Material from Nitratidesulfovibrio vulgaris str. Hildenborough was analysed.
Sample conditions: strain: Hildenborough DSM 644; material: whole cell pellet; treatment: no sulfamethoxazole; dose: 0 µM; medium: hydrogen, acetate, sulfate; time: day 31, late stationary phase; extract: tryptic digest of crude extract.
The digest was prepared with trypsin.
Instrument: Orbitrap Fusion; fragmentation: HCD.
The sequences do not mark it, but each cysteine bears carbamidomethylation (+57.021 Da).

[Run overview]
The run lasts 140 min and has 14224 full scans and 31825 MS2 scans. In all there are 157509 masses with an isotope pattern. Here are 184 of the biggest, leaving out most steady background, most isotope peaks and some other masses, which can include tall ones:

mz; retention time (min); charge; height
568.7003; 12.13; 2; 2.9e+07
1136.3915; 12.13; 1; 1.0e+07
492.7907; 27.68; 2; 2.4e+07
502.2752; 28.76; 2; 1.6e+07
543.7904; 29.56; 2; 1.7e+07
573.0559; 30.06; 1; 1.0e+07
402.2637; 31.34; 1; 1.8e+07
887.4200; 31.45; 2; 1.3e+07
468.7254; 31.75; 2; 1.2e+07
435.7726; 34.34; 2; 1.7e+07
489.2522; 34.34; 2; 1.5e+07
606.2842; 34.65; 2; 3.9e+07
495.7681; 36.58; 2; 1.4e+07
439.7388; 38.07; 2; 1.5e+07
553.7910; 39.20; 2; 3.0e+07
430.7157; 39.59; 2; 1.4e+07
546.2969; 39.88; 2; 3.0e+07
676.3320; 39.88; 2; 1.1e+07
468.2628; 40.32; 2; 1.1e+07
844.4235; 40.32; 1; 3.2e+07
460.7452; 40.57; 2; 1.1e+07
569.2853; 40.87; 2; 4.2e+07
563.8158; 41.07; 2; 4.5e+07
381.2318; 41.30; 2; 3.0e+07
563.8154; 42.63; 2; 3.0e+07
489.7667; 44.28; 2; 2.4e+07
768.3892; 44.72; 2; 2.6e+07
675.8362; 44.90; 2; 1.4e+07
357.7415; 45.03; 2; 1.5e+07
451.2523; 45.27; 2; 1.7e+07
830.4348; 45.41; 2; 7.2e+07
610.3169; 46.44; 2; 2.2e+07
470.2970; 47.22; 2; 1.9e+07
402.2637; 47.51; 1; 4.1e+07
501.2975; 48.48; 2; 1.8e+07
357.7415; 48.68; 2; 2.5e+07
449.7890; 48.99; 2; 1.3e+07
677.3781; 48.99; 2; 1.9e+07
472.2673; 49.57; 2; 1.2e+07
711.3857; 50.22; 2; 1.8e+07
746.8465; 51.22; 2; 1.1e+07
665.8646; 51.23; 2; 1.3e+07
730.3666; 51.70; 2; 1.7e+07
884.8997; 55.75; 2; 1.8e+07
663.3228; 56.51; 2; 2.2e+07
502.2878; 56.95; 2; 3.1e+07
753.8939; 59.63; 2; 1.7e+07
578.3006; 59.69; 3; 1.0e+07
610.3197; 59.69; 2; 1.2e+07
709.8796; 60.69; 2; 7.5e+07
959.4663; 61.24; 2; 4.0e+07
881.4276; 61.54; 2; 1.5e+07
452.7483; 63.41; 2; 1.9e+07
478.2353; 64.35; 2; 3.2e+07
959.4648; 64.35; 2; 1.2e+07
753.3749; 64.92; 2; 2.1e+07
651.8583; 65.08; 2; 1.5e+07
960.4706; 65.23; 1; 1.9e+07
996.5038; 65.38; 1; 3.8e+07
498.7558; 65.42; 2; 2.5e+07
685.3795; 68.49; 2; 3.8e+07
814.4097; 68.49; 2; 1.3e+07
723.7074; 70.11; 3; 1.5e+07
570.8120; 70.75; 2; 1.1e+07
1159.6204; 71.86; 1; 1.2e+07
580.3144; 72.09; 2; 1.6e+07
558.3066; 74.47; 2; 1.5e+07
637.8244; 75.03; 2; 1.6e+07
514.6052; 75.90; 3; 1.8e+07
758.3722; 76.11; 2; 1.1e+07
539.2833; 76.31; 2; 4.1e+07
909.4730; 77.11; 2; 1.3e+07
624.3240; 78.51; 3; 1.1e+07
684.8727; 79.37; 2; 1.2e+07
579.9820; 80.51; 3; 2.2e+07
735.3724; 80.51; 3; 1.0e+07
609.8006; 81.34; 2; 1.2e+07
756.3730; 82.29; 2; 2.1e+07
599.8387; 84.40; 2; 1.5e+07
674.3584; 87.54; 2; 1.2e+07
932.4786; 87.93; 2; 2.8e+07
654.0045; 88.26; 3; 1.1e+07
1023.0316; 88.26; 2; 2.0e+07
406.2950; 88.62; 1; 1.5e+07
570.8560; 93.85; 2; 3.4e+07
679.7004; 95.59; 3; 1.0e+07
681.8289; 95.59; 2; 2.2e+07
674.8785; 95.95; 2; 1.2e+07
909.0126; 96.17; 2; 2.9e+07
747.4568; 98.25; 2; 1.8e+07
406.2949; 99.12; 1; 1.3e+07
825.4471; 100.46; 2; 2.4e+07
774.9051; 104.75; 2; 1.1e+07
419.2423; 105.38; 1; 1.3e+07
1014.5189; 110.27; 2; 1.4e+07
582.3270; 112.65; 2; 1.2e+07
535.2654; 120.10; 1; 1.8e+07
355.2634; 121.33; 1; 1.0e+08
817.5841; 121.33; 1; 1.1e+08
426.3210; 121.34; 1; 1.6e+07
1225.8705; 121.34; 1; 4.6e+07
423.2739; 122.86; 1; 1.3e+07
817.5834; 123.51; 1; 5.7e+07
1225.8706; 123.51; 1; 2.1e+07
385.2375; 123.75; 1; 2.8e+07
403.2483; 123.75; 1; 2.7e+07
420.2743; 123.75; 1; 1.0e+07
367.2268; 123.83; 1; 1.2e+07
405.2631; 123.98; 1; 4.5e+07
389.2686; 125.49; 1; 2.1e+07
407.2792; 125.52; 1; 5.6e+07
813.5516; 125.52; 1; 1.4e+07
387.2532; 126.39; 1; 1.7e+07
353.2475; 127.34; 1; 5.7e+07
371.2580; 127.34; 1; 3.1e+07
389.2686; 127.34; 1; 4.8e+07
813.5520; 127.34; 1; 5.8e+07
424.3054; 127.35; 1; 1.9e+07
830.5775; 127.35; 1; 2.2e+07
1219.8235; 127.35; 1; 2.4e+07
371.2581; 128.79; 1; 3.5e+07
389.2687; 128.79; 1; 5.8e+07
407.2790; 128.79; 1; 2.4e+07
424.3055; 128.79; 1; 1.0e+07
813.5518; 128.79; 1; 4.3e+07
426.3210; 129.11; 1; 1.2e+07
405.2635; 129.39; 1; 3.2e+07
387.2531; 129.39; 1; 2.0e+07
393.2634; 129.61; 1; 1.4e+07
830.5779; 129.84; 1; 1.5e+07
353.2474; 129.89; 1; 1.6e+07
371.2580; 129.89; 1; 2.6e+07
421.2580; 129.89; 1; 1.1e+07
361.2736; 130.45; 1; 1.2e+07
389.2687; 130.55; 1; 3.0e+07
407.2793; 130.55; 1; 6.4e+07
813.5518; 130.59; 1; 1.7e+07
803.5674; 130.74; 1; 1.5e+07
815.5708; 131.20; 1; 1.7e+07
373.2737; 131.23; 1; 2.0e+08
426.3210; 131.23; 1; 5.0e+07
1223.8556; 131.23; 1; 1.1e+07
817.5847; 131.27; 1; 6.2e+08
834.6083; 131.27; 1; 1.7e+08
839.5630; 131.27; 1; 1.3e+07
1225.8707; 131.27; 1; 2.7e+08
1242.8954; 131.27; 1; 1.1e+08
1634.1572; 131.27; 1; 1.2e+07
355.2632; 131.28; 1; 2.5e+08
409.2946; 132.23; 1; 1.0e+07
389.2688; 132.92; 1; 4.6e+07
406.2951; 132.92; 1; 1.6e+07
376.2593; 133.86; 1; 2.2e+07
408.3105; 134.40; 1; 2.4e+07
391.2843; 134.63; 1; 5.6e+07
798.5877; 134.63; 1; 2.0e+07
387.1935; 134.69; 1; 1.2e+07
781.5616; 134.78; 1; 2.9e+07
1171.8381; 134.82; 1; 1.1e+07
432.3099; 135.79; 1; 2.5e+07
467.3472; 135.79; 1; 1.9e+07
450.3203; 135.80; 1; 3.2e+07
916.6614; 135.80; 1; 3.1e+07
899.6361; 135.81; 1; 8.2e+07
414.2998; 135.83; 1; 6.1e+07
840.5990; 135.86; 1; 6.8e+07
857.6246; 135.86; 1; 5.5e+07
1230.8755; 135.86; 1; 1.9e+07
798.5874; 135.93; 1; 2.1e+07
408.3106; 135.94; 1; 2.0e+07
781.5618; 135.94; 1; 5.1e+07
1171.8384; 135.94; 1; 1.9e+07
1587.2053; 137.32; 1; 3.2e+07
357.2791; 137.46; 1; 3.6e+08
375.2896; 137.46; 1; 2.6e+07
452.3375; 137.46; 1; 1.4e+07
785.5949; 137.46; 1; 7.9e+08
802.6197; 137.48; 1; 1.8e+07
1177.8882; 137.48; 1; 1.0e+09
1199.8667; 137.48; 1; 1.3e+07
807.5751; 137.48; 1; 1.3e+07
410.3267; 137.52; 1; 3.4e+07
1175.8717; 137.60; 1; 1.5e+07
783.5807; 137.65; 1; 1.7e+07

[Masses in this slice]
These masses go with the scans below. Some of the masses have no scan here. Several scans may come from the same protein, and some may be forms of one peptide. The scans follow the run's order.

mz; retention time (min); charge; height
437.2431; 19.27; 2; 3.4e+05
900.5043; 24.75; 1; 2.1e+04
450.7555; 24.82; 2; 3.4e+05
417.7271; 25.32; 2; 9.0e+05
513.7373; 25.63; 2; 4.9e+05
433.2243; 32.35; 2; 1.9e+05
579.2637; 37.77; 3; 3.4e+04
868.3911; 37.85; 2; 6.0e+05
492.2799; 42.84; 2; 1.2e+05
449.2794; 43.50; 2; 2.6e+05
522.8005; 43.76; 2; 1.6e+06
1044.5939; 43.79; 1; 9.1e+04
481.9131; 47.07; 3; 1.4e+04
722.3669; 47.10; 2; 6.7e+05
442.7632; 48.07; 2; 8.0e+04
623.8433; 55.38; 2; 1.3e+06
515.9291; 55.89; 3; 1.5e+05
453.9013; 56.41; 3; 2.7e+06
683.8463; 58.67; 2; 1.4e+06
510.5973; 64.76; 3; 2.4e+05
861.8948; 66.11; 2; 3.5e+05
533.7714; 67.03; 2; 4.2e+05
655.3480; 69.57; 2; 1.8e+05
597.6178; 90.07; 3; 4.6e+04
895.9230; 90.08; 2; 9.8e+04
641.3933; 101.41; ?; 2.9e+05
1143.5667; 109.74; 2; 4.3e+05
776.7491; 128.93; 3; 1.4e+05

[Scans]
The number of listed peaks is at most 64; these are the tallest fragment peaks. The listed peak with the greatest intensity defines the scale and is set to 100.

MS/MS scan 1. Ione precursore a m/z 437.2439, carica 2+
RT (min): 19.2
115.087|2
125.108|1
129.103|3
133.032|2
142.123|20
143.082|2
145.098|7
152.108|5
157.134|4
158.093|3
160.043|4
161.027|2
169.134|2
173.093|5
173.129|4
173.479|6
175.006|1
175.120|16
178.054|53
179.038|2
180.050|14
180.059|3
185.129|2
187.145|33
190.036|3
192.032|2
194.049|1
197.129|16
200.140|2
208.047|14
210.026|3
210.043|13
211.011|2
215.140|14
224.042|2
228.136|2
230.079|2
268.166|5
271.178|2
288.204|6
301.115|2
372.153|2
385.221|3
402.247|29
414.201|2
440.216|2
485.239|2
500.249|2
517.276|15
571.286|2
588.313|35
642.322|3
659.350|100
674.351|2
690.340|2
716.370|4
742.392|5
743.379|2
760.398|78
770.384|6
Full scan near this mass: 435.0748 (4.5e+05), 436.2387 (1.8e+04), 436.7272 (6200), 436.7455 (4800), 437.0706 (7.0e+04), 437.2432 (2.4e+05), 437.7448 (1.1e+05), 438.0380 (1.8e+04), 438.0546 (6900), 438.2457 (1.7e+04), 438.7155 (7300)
Top candidate: ITAADNLR, very strong, 99%
Matched peaks: 659.35 = y6, 760.40 = y7, 588.31 = y5, 187.15 = a2, 402.25 = y3, 197.13 = b2-18, 175.12 = y1, 517.28 = y4, 215.14 = b2, 145.10 = internal TA-28, 288.20 = y2, 173.09 = internal TA, 742.39 = y7-18, 268.17 = b3-18, 158.09 = y1-17, 642.32 = y6-17, 385.22 = y3-17, 271.18 = y2-17, 743.38 = y7-17, 500.25 = y4-17, 115.09 = internal AA-28, 301.12 = internal ADN, 230.08 = internal DN, 571.29 = y5-17, 143.08 = internal AA, 228.14 = internal NL, 414.20 = internal ADNL, 200.14 = internal NL-28, 372.15 = internal AADN

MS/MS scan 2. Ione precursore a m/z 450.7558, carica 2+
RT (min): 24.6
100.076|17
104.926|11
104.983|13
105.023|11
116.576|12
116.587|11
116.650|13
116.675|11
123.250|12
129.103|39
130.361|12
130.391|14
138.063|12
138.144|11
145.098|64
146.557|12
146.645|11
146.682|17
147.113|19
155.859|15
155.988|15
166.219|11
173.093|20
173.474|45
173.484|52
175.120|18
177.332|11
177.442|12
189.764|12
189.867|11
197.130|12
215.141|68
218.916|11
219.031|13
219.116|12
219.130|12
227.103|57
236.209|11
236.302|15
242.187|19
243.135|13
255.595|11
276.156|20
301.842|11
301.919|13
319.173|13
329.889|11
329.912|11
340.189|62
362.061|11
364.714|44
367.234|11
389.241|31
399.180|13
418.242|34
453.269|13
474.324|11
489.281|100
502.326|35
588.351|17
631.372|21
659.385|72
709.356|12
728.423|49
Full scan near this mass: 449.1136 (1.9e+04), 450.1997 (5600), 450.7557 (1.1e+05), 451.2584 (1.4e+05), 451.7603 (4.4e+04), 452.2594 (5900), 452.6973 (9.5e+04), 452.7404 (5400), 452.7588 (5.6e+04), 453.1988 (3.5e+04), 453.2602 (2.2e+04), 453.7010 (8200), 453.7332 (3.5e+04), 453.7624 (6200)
Top candidate: ATPELIEK, very strong, 99%
Matched peaks: 145.10 = a2, 340.19 = internal PEL, 728.42 = y6, 364.71 = y6(2+), 129.10 = y1-18, 502.33 = y4, 389.24 = y3, 631.37 = y5, 173.09 = b2, 276.16 = y2, 147.11 = y1, 453.27 = internal PELI
Probable co-eluting peptide: EIAVAVGSR (2+), giving 175.12 = y1, 243.14 = b2, 319.17 = y3, 418.24 = y4, 489.28 = y5, 588.35 = y6, 659.39 = y7

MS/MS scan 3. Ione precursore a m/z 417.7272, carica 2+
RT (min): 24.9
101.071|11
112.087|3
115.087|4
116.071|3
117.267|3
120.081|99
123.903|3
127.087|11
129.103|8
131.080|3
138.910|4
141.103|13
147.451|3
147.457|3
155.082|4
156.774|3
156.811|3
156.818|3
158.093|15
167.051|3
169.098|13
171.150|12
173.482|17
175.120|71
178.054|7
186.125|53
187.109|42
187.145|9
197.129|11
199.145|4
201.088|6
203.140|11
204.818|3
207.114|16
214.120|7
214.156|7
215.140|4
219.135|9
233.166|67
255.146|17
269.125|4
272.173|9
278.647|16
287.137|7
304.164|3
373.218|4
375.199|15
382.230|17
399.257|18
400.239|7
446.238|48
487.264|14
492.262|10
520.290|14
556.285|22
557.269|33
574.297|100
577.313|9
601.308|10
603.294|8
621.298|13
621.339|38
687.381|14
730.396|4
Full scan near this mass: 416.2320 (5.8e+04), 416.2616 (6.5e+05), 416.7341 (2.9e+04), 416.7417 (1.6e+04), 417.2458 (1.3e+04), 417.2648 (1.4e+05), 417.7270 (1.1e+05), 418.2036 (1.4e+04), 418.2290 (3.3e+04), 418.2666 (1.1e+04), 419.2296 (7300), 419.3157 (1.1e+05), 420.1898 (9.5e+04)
Top candidate: FIQAAER, very strong, 99%
Matched peaks: 574.30 = y5, 120.08 = imm. F, 175.12 = y1, 233.17 = a2, 446.24 = y4, 557.27 = y5-17, 556.29 = y5-18, 278.65 = y5-18(2+), 375.20 = y3, 158.09 = y1-17, 687.38 = y6, 101.07 = imm. Q, 287.14 = y2-17, 201.09 = internal AE, 304.16 = y2, 112.09 = imm. R-17

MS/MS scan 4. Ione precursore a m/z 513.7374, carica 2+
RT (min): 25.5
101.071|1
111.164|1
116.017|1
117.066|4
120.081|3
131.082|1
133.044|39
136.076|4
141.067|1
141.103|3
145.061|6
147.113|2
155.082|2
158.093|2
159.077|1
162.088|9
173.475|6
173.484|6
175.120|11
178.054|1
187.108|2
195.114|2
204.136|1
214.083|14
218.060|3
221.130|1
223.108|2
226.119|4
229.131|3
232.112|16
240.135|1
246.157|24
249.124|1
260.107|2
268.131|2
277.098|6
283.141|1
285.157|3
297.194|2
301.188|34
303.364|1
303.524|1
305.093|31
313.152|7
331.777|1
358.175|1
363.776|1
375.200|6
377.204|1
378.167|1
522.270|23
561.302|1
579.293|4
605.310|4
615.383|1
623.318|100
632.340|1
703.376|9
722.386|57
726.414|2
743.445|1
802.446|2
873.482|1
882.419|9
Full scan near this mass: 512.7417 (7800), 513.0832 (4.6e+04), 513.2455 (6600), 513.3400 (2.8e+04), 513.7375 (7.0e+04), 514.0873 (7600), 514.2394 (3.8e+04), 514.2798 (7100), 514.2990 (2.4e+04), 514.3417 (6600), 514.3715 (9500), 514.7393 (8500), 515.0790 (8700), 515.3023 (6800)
Top candidate: SGCVTFEAR, very strong, 99%
Matched peaks: 623.32 = y5, 722.39 = y6, 133.04 = imm. C(cam), 305.09 = b3, 246.16 = y2, 522.27 = y4, 232.11 = internal CV-28, 175.12 = y1, 882.42 = y7, 145.06 = b2, 277.10 = a3, 375.20 = y3, 117.07 = a2, 605.31 = y5-18, 218.06 = internal GC, 120.08 = imm. F, 229.13 = y2-17, 158.09 = y1-17, 260.11 = internal CV, 249.12 = internal TF, 221.13 = internal TF-28, 358.18 = y3-17, 378.17 = internal TFE

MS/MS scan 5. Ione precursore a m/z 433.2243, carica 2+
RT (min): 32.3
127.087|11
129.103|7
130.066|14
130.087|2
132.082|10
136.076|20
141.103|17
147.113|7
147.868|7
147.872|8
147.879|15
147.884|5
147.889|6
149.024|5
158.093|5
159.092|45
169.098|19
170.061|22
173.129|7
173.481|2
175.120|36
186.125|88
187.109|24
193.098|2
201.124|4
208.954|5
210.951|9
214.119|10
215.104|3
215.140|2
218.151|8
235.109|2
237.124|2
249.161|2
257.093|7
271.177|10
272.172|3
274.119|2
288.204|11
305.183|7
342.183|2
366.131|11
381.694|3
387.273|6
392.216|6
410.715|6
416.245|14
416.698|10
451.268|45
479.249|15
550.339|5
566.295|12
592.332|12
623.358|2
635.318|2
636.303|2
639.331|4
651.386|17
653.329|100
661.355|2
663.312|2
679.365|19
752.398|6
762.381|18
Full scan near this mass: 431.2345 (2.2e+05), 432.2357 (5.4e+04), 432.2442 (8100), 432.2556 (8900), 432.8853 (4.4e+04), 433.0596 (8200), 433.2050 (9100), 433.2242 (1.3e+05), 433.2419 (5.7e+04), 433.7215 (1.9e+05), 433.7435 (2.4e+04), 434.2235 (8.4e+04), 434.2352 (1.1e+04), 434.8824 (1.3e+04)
Top candidate: WSLSSSAK, very strong, 99%
Matched peaks: 159.09 = imm. W, 679.37 = y7, 479.25 = y5, 592.33 = y6, 218.15 = y2, 305.18 = y3, 129.10 = y1-18, 147.11 = y1, 392.22 = y4, 201.12 = y2-17, 661.36 = y7-18, 274.12 = b2, 130.09 = y1-17
Probable co-eluting peptide: NVSDYIR (2+), giving 175.12 = y1, 214.12 = b2, 288.20 = y2, 451.27 = y3, 566.30 = y4, 653.33 = y5, 752.40 = y6

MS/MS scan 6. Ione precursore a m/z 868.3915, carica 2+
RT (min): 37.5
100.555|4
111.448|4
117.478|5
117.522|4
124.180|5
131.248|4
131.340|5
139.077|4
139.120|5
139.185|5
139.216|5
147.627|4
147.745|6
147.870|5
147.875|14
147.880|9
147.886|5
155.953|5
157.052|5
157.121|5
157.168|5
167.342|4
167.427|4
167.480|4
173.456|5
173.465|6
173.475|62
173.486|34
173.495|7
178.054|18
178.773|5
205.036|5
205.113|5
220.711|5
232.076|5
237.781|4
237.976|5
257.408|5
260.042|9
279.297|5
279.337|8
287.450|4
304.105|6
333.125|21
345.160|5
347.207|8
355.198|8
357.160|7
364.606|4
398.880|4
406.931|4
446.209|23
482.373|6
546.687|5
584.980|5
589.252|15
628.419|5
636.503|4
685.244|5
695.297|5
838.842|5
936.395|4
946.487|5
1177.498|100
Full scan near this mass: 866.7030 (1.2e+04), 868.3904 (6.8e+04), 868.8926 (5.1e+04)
Top candidate: ITCALPGSGGACEDTAR, strong, 90%
Matched peaks: 1177.50 = y12, 446.21 = b4, 333.13 = internal TCA, 589.25 = y12(2+), 347.21 = y3, 355.20 = internal LPGS, 357.16 = b3-18, 345.16 = internal CAL, 936.40 = y9

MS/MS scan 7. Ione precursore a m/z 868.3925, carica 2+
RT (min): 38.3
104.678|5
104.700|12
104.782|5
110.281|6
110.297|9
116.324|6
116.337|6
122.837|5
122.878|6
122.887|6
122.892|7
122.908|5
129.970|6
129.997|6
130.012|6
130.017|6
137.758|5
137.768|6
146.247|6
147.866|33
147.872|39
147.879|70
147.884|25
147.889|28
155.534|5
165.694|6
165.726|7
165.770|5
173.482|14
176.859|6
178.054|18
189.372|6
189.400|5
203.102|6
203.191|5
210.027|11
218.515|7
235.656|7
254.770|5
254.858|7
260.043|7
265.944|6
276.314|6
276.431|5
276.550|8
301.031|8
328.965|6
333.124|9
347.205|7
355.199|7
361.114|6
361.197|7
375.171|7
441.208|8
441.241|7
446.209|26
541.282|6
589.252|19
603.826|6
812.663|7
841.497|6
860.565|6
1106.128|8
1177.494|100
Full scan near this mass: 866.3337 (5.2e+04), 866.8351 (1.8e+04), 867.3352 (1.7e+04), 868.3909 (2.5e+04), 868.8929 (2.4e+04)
Same precursor as scan 6. The peaks in common include scan 6's b4, y3, y12 and y12(2+).
Top candidate: ITCALPGSGGACEDTAR, strong, 90%
Matched peaks: 1177.49 = y12, 446.21 = b4, 589.25 = y12(2+), 333.12 = internal TCA, 347.21 = y3, 355.20 = internal LPGS, 375.17 = b3, 541.28 = b5-18

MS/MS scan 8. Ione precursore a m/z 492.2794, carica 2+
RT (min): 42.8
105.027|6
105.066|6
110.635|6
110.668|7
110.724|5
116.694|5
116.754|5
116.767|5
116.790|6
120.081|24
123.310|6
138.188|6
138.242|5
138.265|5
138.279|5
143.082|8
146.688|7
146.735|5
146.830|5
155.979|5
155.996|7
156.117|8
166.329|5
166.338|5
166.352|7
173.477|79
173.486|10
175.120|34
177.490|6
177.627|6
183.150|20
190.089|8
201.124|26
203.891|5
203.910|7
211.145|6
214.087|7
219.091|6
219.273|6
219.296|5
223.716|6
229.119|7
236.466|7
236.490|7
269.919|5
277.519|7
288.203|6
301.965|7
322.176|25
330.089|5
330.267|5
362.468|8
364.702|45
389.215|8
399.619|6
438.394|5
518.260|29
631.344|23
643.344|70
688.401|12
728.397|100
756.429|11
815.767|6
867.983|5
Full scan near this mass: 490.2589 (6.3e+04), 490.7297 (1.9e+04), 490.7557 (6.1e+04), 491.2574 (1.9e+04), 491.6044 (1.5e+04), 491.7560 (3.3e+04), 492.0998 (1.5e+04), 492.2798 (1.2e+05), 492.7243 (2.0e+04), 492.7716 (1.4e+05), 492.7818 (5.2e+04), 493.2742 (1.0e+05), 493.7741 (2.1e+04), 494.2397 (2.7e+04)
Top candidate: AALPLEVDR, very strong, 99%
Matched peaks: 728.40 = y6, 364.70 = y6(2+), 175.12 = y1, 518.26 = y4, 631.34 = y5, 143.08 = b2, 389.22 = y3

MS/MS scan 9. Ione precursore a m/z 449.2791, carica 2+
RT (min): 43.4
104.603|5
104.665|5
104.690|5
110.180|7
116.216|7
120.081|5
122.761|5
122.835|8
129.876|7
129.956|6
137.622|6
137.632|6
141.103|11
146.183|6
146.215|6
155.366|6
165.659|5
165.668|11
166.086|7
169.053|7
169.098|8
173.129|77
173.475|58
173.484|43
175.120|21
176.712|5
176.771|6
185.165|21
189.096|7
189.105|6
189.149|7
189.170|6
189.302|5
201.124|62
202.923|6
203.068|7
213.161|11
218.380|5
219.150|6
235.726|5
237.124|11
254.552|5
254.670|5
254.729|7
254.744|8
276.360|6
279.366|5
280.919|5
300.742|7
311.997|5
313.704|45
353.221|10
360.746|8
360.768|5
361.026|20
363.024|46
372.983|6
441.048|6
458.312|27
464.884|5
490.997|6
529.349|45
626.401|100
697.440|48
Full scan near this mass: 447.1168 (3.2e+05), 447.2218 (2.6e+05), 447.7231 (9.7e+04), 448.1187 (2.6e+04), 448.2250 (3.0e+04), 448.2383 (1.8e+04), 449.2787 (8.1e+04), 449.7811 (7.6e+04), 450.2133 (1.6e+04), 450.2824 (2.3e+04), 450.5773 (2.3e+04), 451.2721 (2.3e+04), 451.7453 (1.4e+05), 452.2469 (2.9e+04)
Top candidate: SLAPALAVR, very strong, 99%
Matched peaks: 626.40 = y6, 173.13 = a2, 201.12 = b2, 697.44 = y7, 313.70 = y6(2+), 529.35 = y5, 458.31 = y4, 175.12 = y1, 141.10 = internal AP-28, 353.22 = internal LAPA, 169.10 = internal AP

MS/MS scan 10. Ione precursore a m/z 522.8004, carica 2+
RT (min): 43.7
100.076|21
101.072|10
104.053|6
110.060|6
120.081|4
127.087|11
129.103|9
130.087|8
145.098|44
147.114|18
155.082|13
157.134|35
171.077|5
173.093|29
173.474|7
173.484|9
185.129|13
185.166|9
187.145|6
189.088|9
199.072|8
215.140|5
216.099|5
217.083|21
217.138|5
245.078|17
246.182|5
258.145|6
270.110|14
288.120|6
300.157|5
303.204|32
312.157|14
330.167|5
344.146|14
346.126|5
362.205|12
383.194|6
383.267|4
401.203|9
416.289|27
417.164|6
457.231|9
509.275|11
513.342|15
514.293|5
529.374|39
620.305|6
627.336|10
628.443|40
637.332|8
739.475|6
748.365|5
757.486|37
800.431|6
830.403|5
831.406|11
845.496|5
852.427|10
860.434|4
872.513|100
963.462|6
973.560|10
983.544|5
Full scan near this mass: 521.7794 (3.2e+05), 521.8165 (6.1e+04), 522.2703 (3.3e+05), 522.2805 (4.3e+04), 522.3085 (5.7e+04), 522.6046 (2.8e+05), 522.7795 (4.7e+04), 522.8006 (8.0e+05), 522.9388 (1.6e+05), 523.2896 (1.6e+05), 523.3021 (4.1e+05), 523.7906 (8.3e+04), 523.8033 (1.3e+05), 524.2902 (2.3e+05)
Top candidate: ATDEVLLGVK, very strong, 99%
Matched peaks: 872.51 = y8, 145.10 = a2, 628.44 = y6, 529.37 = y5, 757.49 = y7, 303.20 = y3, 173.09 = b2, 416.29 = y4, 217.08 = internal TD, 147.11 = y1, 245.08 = internal DE, 344.15 = internal DEV, 270.11 = b3-18, 155.08 = b2-18, 973.56 = y9, 129.10 = y1-18, 457.23 = internal DEVL, 189.09 = internal TD-28, 199.07 = internal TD-18, 130.09 = y1-17, 739.48 = y7-18, 288.12 = b3, 417.16 = b4, 346.13 = internal TDE, 246.18 = y2, 514.29 = p-17(2+), 383.27 = internal VLLG
Probable co-eluting peptide: ALDTLAQSQQFSQK (3+), giving 185.13 = b2, 300.16 = b3, 362.21 = y3, 401.20 = b4, 509.28 = y4, 637.33 = y5, 852.43 = y7

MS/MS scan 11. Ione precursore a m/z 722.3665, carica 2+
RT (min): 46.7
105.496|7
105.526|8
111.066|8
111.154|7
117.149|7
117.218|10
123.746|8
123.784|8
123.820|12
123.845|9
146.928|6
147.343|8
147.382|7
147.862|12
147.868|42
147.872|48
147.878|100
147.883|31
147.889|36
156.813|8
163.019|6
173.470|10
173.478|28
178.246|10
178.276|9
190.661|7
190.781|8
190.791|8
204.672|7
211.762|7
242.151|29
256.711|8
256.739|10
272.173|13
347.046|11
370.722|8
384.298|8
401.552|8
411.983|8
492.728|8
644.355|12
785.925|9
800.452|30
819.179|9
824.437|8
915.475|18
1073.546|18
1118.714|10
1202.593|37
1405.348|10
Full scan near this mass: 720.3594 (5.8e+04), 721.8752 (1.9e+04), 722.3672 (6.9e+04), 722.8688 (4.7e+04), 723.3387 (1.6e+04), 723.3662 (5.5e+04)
Top candidate: IQEGTN(+0.98)GVIQMPR, very strong, 99%
Matched peaks: 1202.59 = y11, 800.45 = y7, 242.15 = b2, 915.48 = y8, 1073.55 = y10, 272.17 = y2, 644.36 = y5

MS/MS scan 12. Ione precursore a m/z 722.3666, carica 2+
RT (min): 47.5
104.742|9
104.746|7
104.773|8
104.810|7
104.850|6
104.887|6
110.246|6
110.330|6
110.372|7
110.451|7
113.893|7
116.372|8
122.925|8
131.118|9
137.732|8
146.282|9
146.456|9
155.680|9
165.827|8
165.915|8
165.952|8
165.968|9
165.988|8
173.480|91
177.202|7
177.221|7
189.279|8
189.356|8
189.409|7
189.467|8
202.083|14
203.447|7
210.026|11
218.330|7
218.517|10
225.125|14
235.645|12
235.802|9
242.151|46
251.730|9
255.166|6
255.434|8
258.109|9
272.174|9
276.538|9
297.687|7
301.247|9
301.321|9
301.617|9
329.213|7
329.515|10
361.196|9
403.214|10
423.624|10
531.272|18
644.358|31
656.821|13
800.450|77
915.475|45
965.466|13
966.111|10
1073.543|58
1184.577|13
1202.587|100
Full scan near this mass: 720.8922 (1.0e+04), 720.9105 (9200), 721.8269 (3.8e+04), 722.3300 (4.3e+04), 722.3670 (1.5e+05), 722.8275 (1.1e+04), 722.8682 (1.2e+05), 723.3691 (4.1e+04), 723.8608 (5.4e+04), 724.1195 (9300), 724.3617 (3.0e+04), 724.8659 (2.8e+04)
The same precursor as scan 11. Shared peaks include that scan's b2, y2, y5, y7, y8, y10 and y11.
Top candidate: IQEGTN(+0.98)GVIQMPR, very strong, 99%
Matched peaks: 1202.59 = y11, 800.45 = y7, 1073.54 = y10, 242.15 = b2, 915.48 = y8, 644.36 = y5, 531.27 = y4, 225.13 = b2-17, 1184.58 = y11-18, 656.82 = y12-18(2+), 403.21 = y3, 272.17 = y2, 258.11 = internal QE

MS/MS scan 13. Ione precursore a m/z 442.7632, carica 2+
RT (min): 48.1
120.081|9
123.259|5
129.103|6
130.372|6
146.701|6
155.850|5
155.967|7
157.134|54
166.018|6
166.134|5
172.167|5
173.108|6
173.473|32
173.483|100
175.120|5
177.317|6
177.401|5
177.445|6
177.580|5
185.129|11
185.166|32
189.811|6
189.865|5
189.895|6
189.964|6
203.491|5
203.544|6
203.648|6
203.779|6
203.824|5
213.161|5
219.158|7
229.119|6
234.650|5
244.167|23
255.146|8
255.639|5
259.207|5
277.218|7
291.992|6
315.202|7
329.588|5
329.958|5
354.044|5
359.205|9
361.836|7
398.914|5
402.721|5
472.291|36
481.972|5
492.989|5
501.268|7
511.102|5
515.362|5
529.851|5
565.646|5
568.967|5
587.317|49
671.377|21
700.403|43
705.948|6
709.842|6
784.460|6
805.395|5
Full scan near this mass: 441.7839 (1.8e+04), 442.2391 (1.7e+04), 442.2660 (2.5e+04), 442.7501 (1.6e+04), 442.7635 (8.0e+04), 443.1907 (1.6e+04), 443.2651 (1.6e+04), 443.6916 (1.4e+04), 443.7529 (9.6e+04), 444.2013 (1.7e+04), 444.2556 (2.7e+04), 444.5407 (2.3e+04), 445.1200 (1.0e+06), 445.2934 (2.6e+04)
Top candidate: AIIDLSPR, very strong, 99%
Matched peaks: 157.13 = a2, 587.32 = y5, 700.40 = y6, 472.29 = y4, 185.13 = b2, 359.21 = y3, 255.15 = y2-17, 175.12 = y1

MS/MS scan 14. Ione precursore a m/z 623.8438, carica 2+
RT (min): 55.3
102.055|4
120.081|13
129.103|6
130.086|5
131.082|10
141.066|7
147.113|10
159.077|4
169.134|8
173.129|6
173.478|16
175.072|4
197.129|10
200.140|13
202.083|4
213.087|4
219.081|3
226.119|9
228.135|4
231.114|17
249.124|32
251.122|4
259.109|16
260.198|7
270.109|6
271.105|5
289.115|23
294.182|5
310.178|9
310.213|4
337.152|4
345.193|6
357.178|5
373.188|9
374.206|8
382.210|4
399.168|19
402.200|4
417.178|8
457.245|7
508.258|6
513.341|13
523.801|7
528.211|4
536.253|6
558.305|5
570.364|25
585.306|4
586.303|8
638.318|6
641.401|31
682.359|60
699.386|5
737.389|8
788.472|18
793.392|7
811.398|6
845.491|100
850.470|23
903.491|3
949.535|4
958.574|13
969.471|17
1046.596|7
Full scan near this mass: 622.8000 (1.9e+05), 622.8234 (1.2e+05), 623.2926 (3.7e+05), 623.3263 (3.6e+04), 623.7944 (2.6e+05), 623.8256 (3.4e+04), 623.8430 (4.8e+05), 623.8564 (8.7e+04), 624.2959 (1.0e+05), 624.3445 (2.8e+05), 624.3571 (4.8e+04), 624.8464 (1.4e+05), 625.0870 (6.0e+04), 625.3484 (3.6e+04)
Top candidate: SSNIGFAGPGVIK, very strong, 99%
Matched peaks: 845.49 = y9, 641.40 = y7, 570.36 = y6, 289.12 = b3, 788.47 = y8, 958.57 = y10, 120.08 = imm. F, 513.34 = y5, 147.11 = y1, 373.19 = internal FAGP, 226.12 = internal AGP, 374.21 = a4, 260.20 = y2, 129.10 = y1-18, 130.09 = y1-17, 271.11 = b3-18, 175.07 = b2, 402.20 = b4
Probable co-eluting peptide: VTPVLVTQDFK (2+), giving 294.18 = y2, 638.32 = y5, 737.39 = y6, 850.47 = y7, 949.54 = y8, 1046.60 = y9

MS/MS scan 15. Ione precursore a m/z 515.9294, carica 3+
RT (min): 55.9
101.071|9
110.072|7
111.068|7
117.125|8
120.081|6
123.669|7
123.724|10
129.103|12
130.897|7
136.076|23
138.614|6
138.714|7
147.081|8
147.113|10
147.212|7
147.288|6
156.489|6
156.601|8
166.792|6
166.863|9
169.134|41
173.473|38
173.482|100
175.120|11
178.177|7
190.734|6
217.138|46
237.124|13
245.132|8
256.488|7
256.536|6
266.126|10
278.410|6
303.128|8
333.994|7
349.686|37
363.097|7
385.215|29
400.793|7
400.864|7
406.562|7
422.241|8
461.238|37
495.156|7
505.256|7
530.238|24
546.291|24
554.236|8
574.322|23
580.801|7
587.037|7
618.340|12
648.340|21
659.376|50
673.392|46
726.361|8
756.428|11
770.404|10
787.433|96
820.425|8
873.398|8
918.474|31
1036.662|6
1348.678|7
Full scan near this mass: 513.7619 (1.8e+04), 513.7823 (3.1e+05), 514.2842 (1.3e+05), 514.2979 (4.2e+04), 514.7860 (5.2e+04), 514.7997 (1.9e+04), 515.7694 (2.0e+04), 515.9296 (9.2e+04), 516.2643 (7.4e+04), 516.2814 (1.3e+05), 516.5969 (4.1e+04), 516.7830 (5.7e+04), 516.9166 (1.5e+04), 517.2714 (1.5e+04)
Top candidate: TYHQPVM(+15.99)VIGQEK, very strong, 99%
Matched peaks: 673.39 = y6, 461.24 = y4, 530.24 = b4, 136.08 = imm. Y, 574.32 = y5, 237.12 = a2, 129.10 = y1-18, 756.43 = y7-64, 147.11 = y1, 101.07 = imm. Q, 726.36 = b6, 820.43 = y7, 873.40 = b7, 110.07 = imm. H
Probable co-eluting peptide: IMQLEIER (2+), giving 175.12 = y1, 245.13 = b2, 546.29 = y4, 659.38 = y5, 787.43 = y6, 918.47 = y7

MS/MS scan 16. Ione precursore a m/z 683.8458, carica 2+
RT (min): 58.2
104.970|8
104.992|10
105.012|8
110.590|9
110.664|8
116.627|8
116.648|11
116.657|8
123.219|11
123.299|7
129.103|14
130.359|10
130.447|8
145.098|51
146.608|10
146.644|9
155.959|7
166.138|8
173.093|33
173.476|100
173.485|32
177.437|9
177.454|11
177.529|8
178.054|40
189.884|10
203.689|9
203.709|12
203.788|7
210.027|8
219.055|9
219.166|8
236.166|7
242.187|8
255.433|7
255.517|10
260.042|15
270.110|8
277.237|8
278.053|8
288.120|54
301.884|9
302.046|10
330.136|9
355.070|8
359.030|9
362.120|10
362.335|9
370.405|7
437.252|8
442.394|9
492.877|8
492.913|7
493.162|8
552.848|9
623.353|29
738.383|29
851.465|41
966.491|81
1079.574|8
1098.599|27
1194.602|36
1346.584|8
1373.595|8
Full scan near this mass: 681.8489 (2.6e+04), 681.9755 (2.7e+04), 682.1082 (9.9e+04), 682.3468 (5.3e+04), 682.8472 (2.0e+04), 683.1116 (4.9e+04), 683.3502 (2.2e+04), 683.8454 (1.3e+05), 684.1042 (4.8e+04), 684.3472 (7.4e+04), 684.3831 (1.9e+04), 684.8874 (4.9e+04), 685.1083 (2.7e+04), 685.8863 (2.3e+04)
Top candidate: TADLDLDSVYVR, very strong, 99%
Matched peaks: 966.49 = y8, 288.12 = b3, 145.10 = a2, 851.47 = y7, 1194.60 = y10, 173.09 = b2, 623.35 = y5, 738.38 = y6, 1079.57 = y9, 437.25 = y3, 270.11 = b3-18

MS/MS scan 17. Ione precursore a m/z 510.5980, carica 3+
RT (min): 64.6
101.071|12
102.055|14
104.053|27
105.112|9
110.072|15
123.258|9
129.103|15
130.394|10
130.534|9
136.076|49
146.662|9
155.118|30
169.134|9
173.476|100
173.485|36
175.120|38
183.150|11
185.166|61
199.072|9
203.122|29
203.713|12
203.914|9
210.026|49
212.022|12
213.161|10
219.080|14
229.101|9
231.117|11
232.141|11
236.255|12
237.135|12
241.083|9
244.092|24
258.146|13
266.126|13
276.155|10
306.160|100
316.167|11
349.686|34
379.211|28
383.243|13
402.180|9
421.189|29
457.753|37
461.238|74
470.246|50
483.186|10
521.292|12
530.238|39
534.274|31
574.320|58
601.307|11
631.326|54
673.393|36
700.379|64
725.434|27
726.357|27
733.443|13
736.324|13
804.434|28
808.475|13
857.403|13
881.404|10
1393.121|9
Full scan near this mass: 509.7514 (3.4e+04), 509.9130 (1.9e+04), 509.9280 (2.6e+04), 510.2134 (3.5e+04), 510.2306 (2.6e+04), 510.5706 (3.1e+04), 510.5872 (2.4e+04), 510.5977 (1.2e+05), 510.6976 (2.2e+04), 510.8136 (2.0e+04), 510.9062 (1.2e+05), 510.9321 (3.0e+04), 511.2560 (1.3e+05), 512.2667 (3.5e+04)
Compared with scan 15, the neutral mass is about 15.99 Da lighter. Recurring here: scan 15's b4, b6, y4, y5 and y6. Moved by the same mass: scan 15's b7 to 857.40, y7 to 804.43.
Top candidate: TYHQPVMVIGQEK, very strong, 99%
Matched peaks: 461.24 = y4, 574.32 = y5, 136.08 = imm. Y, 530.24 = b4, 673.39 = y6, 804.43 = y7, 104.05 = imm. M, 726.36 = b6, 129.10 = y1-18, 110.07 = imm. H, 102.06 = imm. E, 258.15 = y2-18, 857.40 = b7, 101.07 = imm. Q, 276.16 = y2, 402.18 = b3

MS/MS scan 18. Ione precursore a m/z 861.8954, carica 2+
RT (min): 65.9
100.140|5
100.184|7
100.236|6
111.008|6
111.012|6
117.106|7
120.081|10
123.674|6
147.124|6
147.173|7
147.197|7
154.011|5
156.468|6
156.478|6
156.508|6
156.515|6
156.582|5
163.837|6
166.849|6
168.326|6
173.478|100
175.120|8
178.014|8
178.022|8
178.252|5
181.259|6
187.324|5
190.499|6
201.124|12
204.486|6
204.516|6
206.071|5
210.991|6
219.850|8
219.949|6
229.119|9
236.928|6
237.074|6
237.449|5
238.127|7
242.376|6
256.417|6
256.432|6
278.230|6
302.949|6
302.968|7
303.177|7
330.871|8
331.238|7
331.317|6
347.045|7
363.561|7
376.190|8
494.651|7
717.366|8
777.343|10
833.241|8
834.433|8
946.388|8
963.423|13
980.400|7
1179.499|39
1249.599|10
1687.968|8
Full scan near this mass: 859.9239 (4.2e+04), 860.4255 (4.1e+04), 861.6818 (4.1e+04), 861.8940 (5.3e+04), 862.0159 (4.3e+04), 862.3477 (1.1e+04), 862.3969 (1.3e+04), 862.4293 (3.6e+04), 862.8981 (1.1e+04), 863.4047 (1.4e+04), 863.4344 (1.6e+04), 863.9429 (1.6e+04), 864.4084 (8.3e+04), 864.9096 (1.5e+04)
Top candidate: DLTTLSEWDETEQR, strong, 90%
Matched peaks: 1179.50 = y9, 963.42 = y7, 201.12 = a2, 777.34 = y6, 229.12 = b2, 175.12 = y1, 946.39 = y7-17, 303.18 = y2

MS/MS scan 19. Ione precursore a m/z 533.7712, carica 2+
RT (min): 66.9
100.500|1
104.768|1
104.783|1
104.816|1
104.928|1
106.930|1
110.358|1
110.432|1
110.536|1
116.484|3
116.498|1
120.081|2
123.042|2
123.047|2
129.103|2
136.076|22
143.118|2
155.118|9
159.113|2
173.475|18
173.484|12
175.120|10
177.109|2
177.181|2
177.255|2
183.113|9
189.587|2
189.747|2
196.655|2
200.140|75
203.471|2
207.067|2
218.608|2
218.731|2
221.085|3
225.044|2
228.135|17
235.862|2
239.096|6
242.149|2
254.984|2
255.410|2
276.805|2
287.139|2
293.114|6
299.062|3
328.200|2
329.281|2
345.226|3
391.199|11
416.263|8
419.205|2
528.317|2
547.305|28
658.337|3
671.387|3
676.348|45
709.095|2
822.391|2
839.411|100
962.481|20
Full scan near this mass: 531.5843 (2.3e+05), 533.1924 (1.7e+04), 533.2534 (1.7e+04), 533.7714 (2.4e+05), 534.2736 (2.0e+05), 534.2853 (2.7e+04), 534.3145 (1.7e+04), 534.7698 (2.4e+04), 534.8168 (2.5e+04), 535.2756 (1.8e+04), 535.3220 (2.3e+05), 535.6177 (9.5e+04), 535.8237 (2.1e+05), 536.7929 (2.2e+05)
Top candidate: NLYEMAGLR, very strong, 99%
Matched peaks: 839.41 = y7, 200.14 = a2, 676.35 = y6, 547.31 = y5, 136.08 = imm. Y, 228.14 = b2, 391.20 = b3, 175.12 = y1, 416.26 = y4, 293.11 = internal YE, 345.23 = y3, 658.34 = y6-18, 328.20 = y3-17, 822.39 = y7-17, 242.15 = internal AGL

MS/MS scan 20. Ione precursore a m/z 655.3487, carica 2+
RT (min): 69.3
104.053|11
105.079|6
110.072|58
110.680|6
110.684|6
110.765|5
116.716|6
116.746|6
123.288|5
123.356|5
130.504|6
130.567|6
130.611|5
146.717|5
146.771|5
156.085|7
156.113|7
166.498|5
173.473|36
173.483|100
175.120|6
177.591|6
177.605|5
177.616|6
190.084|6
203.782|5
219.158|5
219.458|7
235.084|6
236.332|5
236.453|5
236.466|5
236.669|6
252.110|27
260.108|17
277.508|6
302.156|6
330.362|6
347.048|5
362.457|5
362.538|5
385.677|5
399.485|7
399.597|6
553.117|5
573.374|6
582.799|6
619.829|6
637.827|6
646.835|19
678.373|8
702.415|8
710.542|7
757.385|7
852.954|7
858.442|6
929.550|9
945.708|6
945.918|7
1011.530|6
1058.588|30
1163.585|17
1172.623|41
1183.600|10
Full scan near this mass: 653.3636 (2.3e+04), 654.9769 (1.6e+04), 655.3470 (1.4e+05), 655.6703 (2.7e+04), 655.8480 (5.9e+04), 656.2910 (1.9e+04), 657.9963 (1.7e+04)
Top candidate: HNENIELLATR, very strong, 99%
Matched peaks: 110.07 = imm. H, 1172.62 = y10, 1058.59 = y9, 252.11 = b2, 646.84 = p-17(2+), 929.55 = y8, 702.42 = y6, 175.12 = y1, 573.37 = y5, 235.08 = b2-17

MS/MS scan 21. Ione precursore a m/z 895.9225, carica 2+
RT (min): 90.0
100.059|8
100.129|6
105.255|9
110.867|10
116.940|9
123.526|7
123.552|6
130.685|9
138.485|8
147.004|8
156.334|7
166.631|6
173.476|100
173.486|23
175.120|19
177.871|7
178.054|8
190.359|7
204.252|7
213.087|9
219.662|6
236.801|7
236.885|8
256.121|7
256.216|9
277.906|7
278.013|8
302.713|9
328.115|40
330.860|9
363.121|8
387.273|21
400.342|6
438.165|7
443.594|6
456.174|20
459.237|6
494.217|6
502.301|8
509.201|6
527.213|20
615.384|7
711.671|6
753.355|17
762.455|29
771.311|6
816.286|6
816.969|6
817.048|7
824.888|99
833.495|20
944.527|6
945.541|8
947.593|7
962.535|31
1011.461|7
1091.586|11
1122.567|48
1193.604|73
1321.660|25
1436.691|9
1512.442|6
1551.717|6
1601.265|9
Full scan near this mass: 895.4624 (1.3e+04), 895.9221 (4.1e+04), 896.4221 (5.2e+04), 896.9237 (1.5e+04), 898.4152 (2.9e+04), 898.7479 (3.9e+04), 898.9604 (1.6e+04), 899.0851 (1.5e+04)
Top candidate: AAPDDGAACEAFLDLVR, very strong, 99%
Matched peaks: 824.89 = y15(2+), 1193.60 = y10, 1122.57 = y9, 328.12 = internal PDD, 962.54 = y8, 762.46 = y6, 1321.66 = y12, 387.27 = y3, 833.50 = y7, 527.21 = b6, 456.17 = internal PDDGA, 175.12 = y1, 213.09 = internal PD, 1436.69 = y13, 502.30 = y4, 615.38 = y5, 944.53 = y8-18, 1551.72 = y14, 509.20 = b6-18

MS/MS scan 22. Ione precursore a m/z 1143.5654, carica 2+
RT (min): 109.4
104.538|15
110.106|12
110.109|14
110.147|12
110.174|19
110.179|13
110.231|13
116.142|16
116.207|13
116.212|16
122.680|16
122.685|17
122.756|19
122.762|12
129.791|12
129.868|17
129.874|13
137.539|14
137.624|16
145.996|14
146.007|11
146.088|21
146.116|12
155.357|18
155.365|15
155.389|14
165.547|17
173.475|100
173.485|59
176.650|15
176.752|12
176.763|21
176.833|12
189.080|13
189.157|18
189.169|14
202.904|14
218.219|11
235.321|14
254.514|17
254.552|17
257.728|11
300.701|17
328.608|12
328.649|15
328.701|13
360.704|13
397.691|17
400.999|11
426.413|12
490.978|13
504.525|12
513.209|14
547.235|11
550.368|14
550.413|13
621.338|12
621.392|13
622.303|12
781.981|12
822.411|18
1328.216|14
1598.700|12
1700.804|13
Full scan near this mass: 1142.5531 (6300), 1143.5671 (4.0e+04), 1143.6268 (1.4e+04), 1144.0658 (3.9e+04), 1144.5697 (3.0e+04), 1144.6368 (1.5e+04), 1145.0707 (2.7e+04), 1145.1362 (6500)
Top candidate: no confident match

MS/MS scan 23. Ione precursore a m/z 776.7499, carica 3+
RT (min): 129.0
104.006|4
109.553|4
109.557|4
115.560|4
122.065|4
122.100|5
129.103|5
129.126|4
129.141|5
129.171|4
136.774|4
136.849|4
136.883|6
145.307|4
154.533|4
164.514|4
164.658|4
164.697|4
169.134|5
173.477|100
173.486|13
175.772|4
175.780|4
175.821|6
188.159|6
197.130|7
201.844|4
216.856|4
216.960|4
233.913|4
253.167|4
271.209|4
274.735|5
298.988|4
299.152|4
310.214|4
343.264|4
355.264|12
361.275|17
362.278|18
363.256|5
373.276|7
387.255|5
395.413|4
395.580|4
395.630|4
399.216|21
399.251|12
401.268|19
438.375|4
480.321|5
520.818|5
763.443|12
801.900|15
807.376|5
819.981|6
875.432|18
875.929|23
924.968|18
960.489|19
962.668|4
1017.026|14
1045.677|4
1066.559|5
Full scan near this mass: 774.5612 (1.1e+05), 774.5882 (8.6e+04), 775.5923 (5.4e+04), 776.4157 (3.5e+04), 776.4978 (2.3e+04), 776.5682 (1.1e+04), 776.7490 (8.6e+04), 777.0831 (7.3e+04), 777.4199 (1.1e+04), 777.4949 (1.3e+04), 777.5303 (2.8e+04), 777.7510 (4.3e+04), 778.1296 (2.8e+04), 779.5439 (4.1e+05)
Top candidate: VPVIAVFSEGGSGGAEAIGLADRR, strong, 90%
Matched peaks: 875.93 = y18(2+) 13C, 960.49 = y20(2+), 875.43 = y18(2+), 924.97 = y19(2+), 801.90 = y17(2+), 1017.03 = y21(2+), 197.13 = b2, 1066.56 = y22(2+), 169.13 = a2, 480.32 = b5

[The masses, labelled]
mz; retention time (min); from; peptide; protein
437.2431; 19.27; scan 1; ITAADNLR; Acetyl-coenzyme A carboxylase carboxyl transferase subunits beta/alpha (Q729X2)
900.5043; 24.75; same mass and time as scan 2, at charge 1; ATPELIEK; Acetyl-coenzyme A carboxylase carboxyl transferase subunits beta/alpha (Q729X2)
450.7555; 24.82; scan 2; ATPELIEK; Acetyl-coenzyme A carboxylase carboxyl transferase subunits beta/alpha (Q729X2)
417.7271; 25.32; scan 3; FIQAAER; Acetyl-coenzyme A carboxylase carboxyl transferase subunits beta/alpha (Q729X2)
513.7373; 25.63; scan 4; SGCVTFEAR; Acetyl-coenzyme A carboxylase carboxyl transferase subunits beta/alpha (Q729X2)
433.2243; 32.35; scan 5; WSLSSSAK; Acetyl-coenzyme A carboxylase carboxyl transferase subunits beta/alpha (Q729X2)
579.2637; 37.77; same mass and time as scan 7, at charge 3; ITCALPGSGGACEDTAR; Acetyl-coenzyme A carboxylase carboxyl transferase subunits beta/alpha (Q729X2)
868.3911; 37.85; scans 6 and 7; ITCALPGSGGACEDTAR; Acetyl-coenzyme A carboxylase carboxyl transferase subunits beta/alpha (Q729X2)
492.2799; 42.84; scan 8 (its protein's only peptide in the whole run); AALPLEVDR; Glycolate oxidase, subunit GlcD, putative (Q72DV2) (rests on one peptide)
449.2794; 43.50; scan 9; SLAPALAVR; YkgJ family cysteine cluster protein (Q72ET8)
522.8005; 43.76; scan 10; ATDEVLLGVK; Acetyl-coenzyme A carboxylase carboxyl transferase subunits beta/alpha (Q729X2)
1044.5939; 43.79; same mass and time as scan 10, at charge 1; ATDEVLLGVK; Acetyl-coenzyme A carboxylase carboxyl transferase subunits beta/alpha (Q729X2)
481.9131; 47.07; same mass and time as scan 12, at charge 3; IQEGTN(+0.98)GVIQMPR; Acetyl-coenzyme A carboxylase carboxyl transferase subunits beta/alpha (Q729X2)
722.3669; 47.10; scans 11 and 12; IQEGTN(+0.98)GVIQMPR; Acetyl-coenzyme A carboxylase carboxyl transferase subunits beta/alpha (Q729X2)
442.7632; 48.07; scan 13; AIIDLSPR; YkgJ family cysteine cluster protein (Q72ET8)
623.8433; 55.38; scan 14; SSNIGFAGPGVIK; Acetyl-coenzyme A carboxylase carboxyl transferase subunits beta/alpha (Q729X2)
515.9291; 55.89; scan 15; TYHQPVM(+15.99)VIGQEK; Acetyl-coenzyme A carboxylase carboxyl transferase subunits beta/alpha (Q729X2)
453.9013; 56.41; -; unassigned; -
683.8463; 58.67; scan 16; TADLDLDSVYVR; Acetyl-coenzyme A carboxylase carboxyl transferase subunits beta/alpha (Q729X2)
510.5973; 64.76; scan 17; TYHQPVMVIGQEK; Acetyl-coenzyme A carboxylase carboxyl transferase subunits beta/alpha (Q729X2)
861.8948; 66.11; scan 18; DLTTLSEWDETEQR; Acetyl-coenzyme A carboxylase carboxyl transferase subunits beta/alpha (Q729X2)
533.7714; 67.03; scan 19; NLYEMAGLR; Acetyl-coenzyme A carboxylase carboxyl transferase subunits beta/alpha (Q729X2)
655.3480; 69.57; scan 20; HNENIELLATR; Acetyl-coenzyme A carboxylase carboxyl transferase subunits beta/alpha (Q729X2)
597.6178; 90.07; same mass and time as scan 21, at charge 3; AAPDDGAACEAFLDLVR; YkgJ family cysteine cluster protein (Q72ET8)
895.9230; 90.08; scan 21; AAPDDGAACEAFLDLVR; YkgJ family cysteine cluster protein (Q72ET8)
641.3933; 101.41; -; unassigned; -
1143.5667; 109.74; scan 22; unassigned; -
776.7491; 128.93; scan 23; VPVIAVFSEGGSGGAEAIGLADRR; Acetyl-coenzyme A carboxylase carboxyl transferase subunits beta/alpha (Q729X2)

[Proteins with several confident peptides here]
- Scans 1, 2, 3, 4, 5, 6, 7, 10, 11, 12, 14, 15, 16, 17, 18, 19, 20 and 23: 15 peptides of Acetyl-coenzyme A carboxylase carboxyl transferase subunits beta/alpha (DVU_2225, Q729X2). These scans cover residues 25-35, 130-142, 201-233, 262-269, 276-283, 316-325, 341-360, 441-471, 571-579, 607-613, 633-645 and 688-700 of its 751 residues.
- Scans 9, 13 and 21: 3 peptides of YkgJ family cysteine cluster protein (DVU_0480, Q72ET8). These scans cover residues 119-126 and 160-185 of its 243 residues.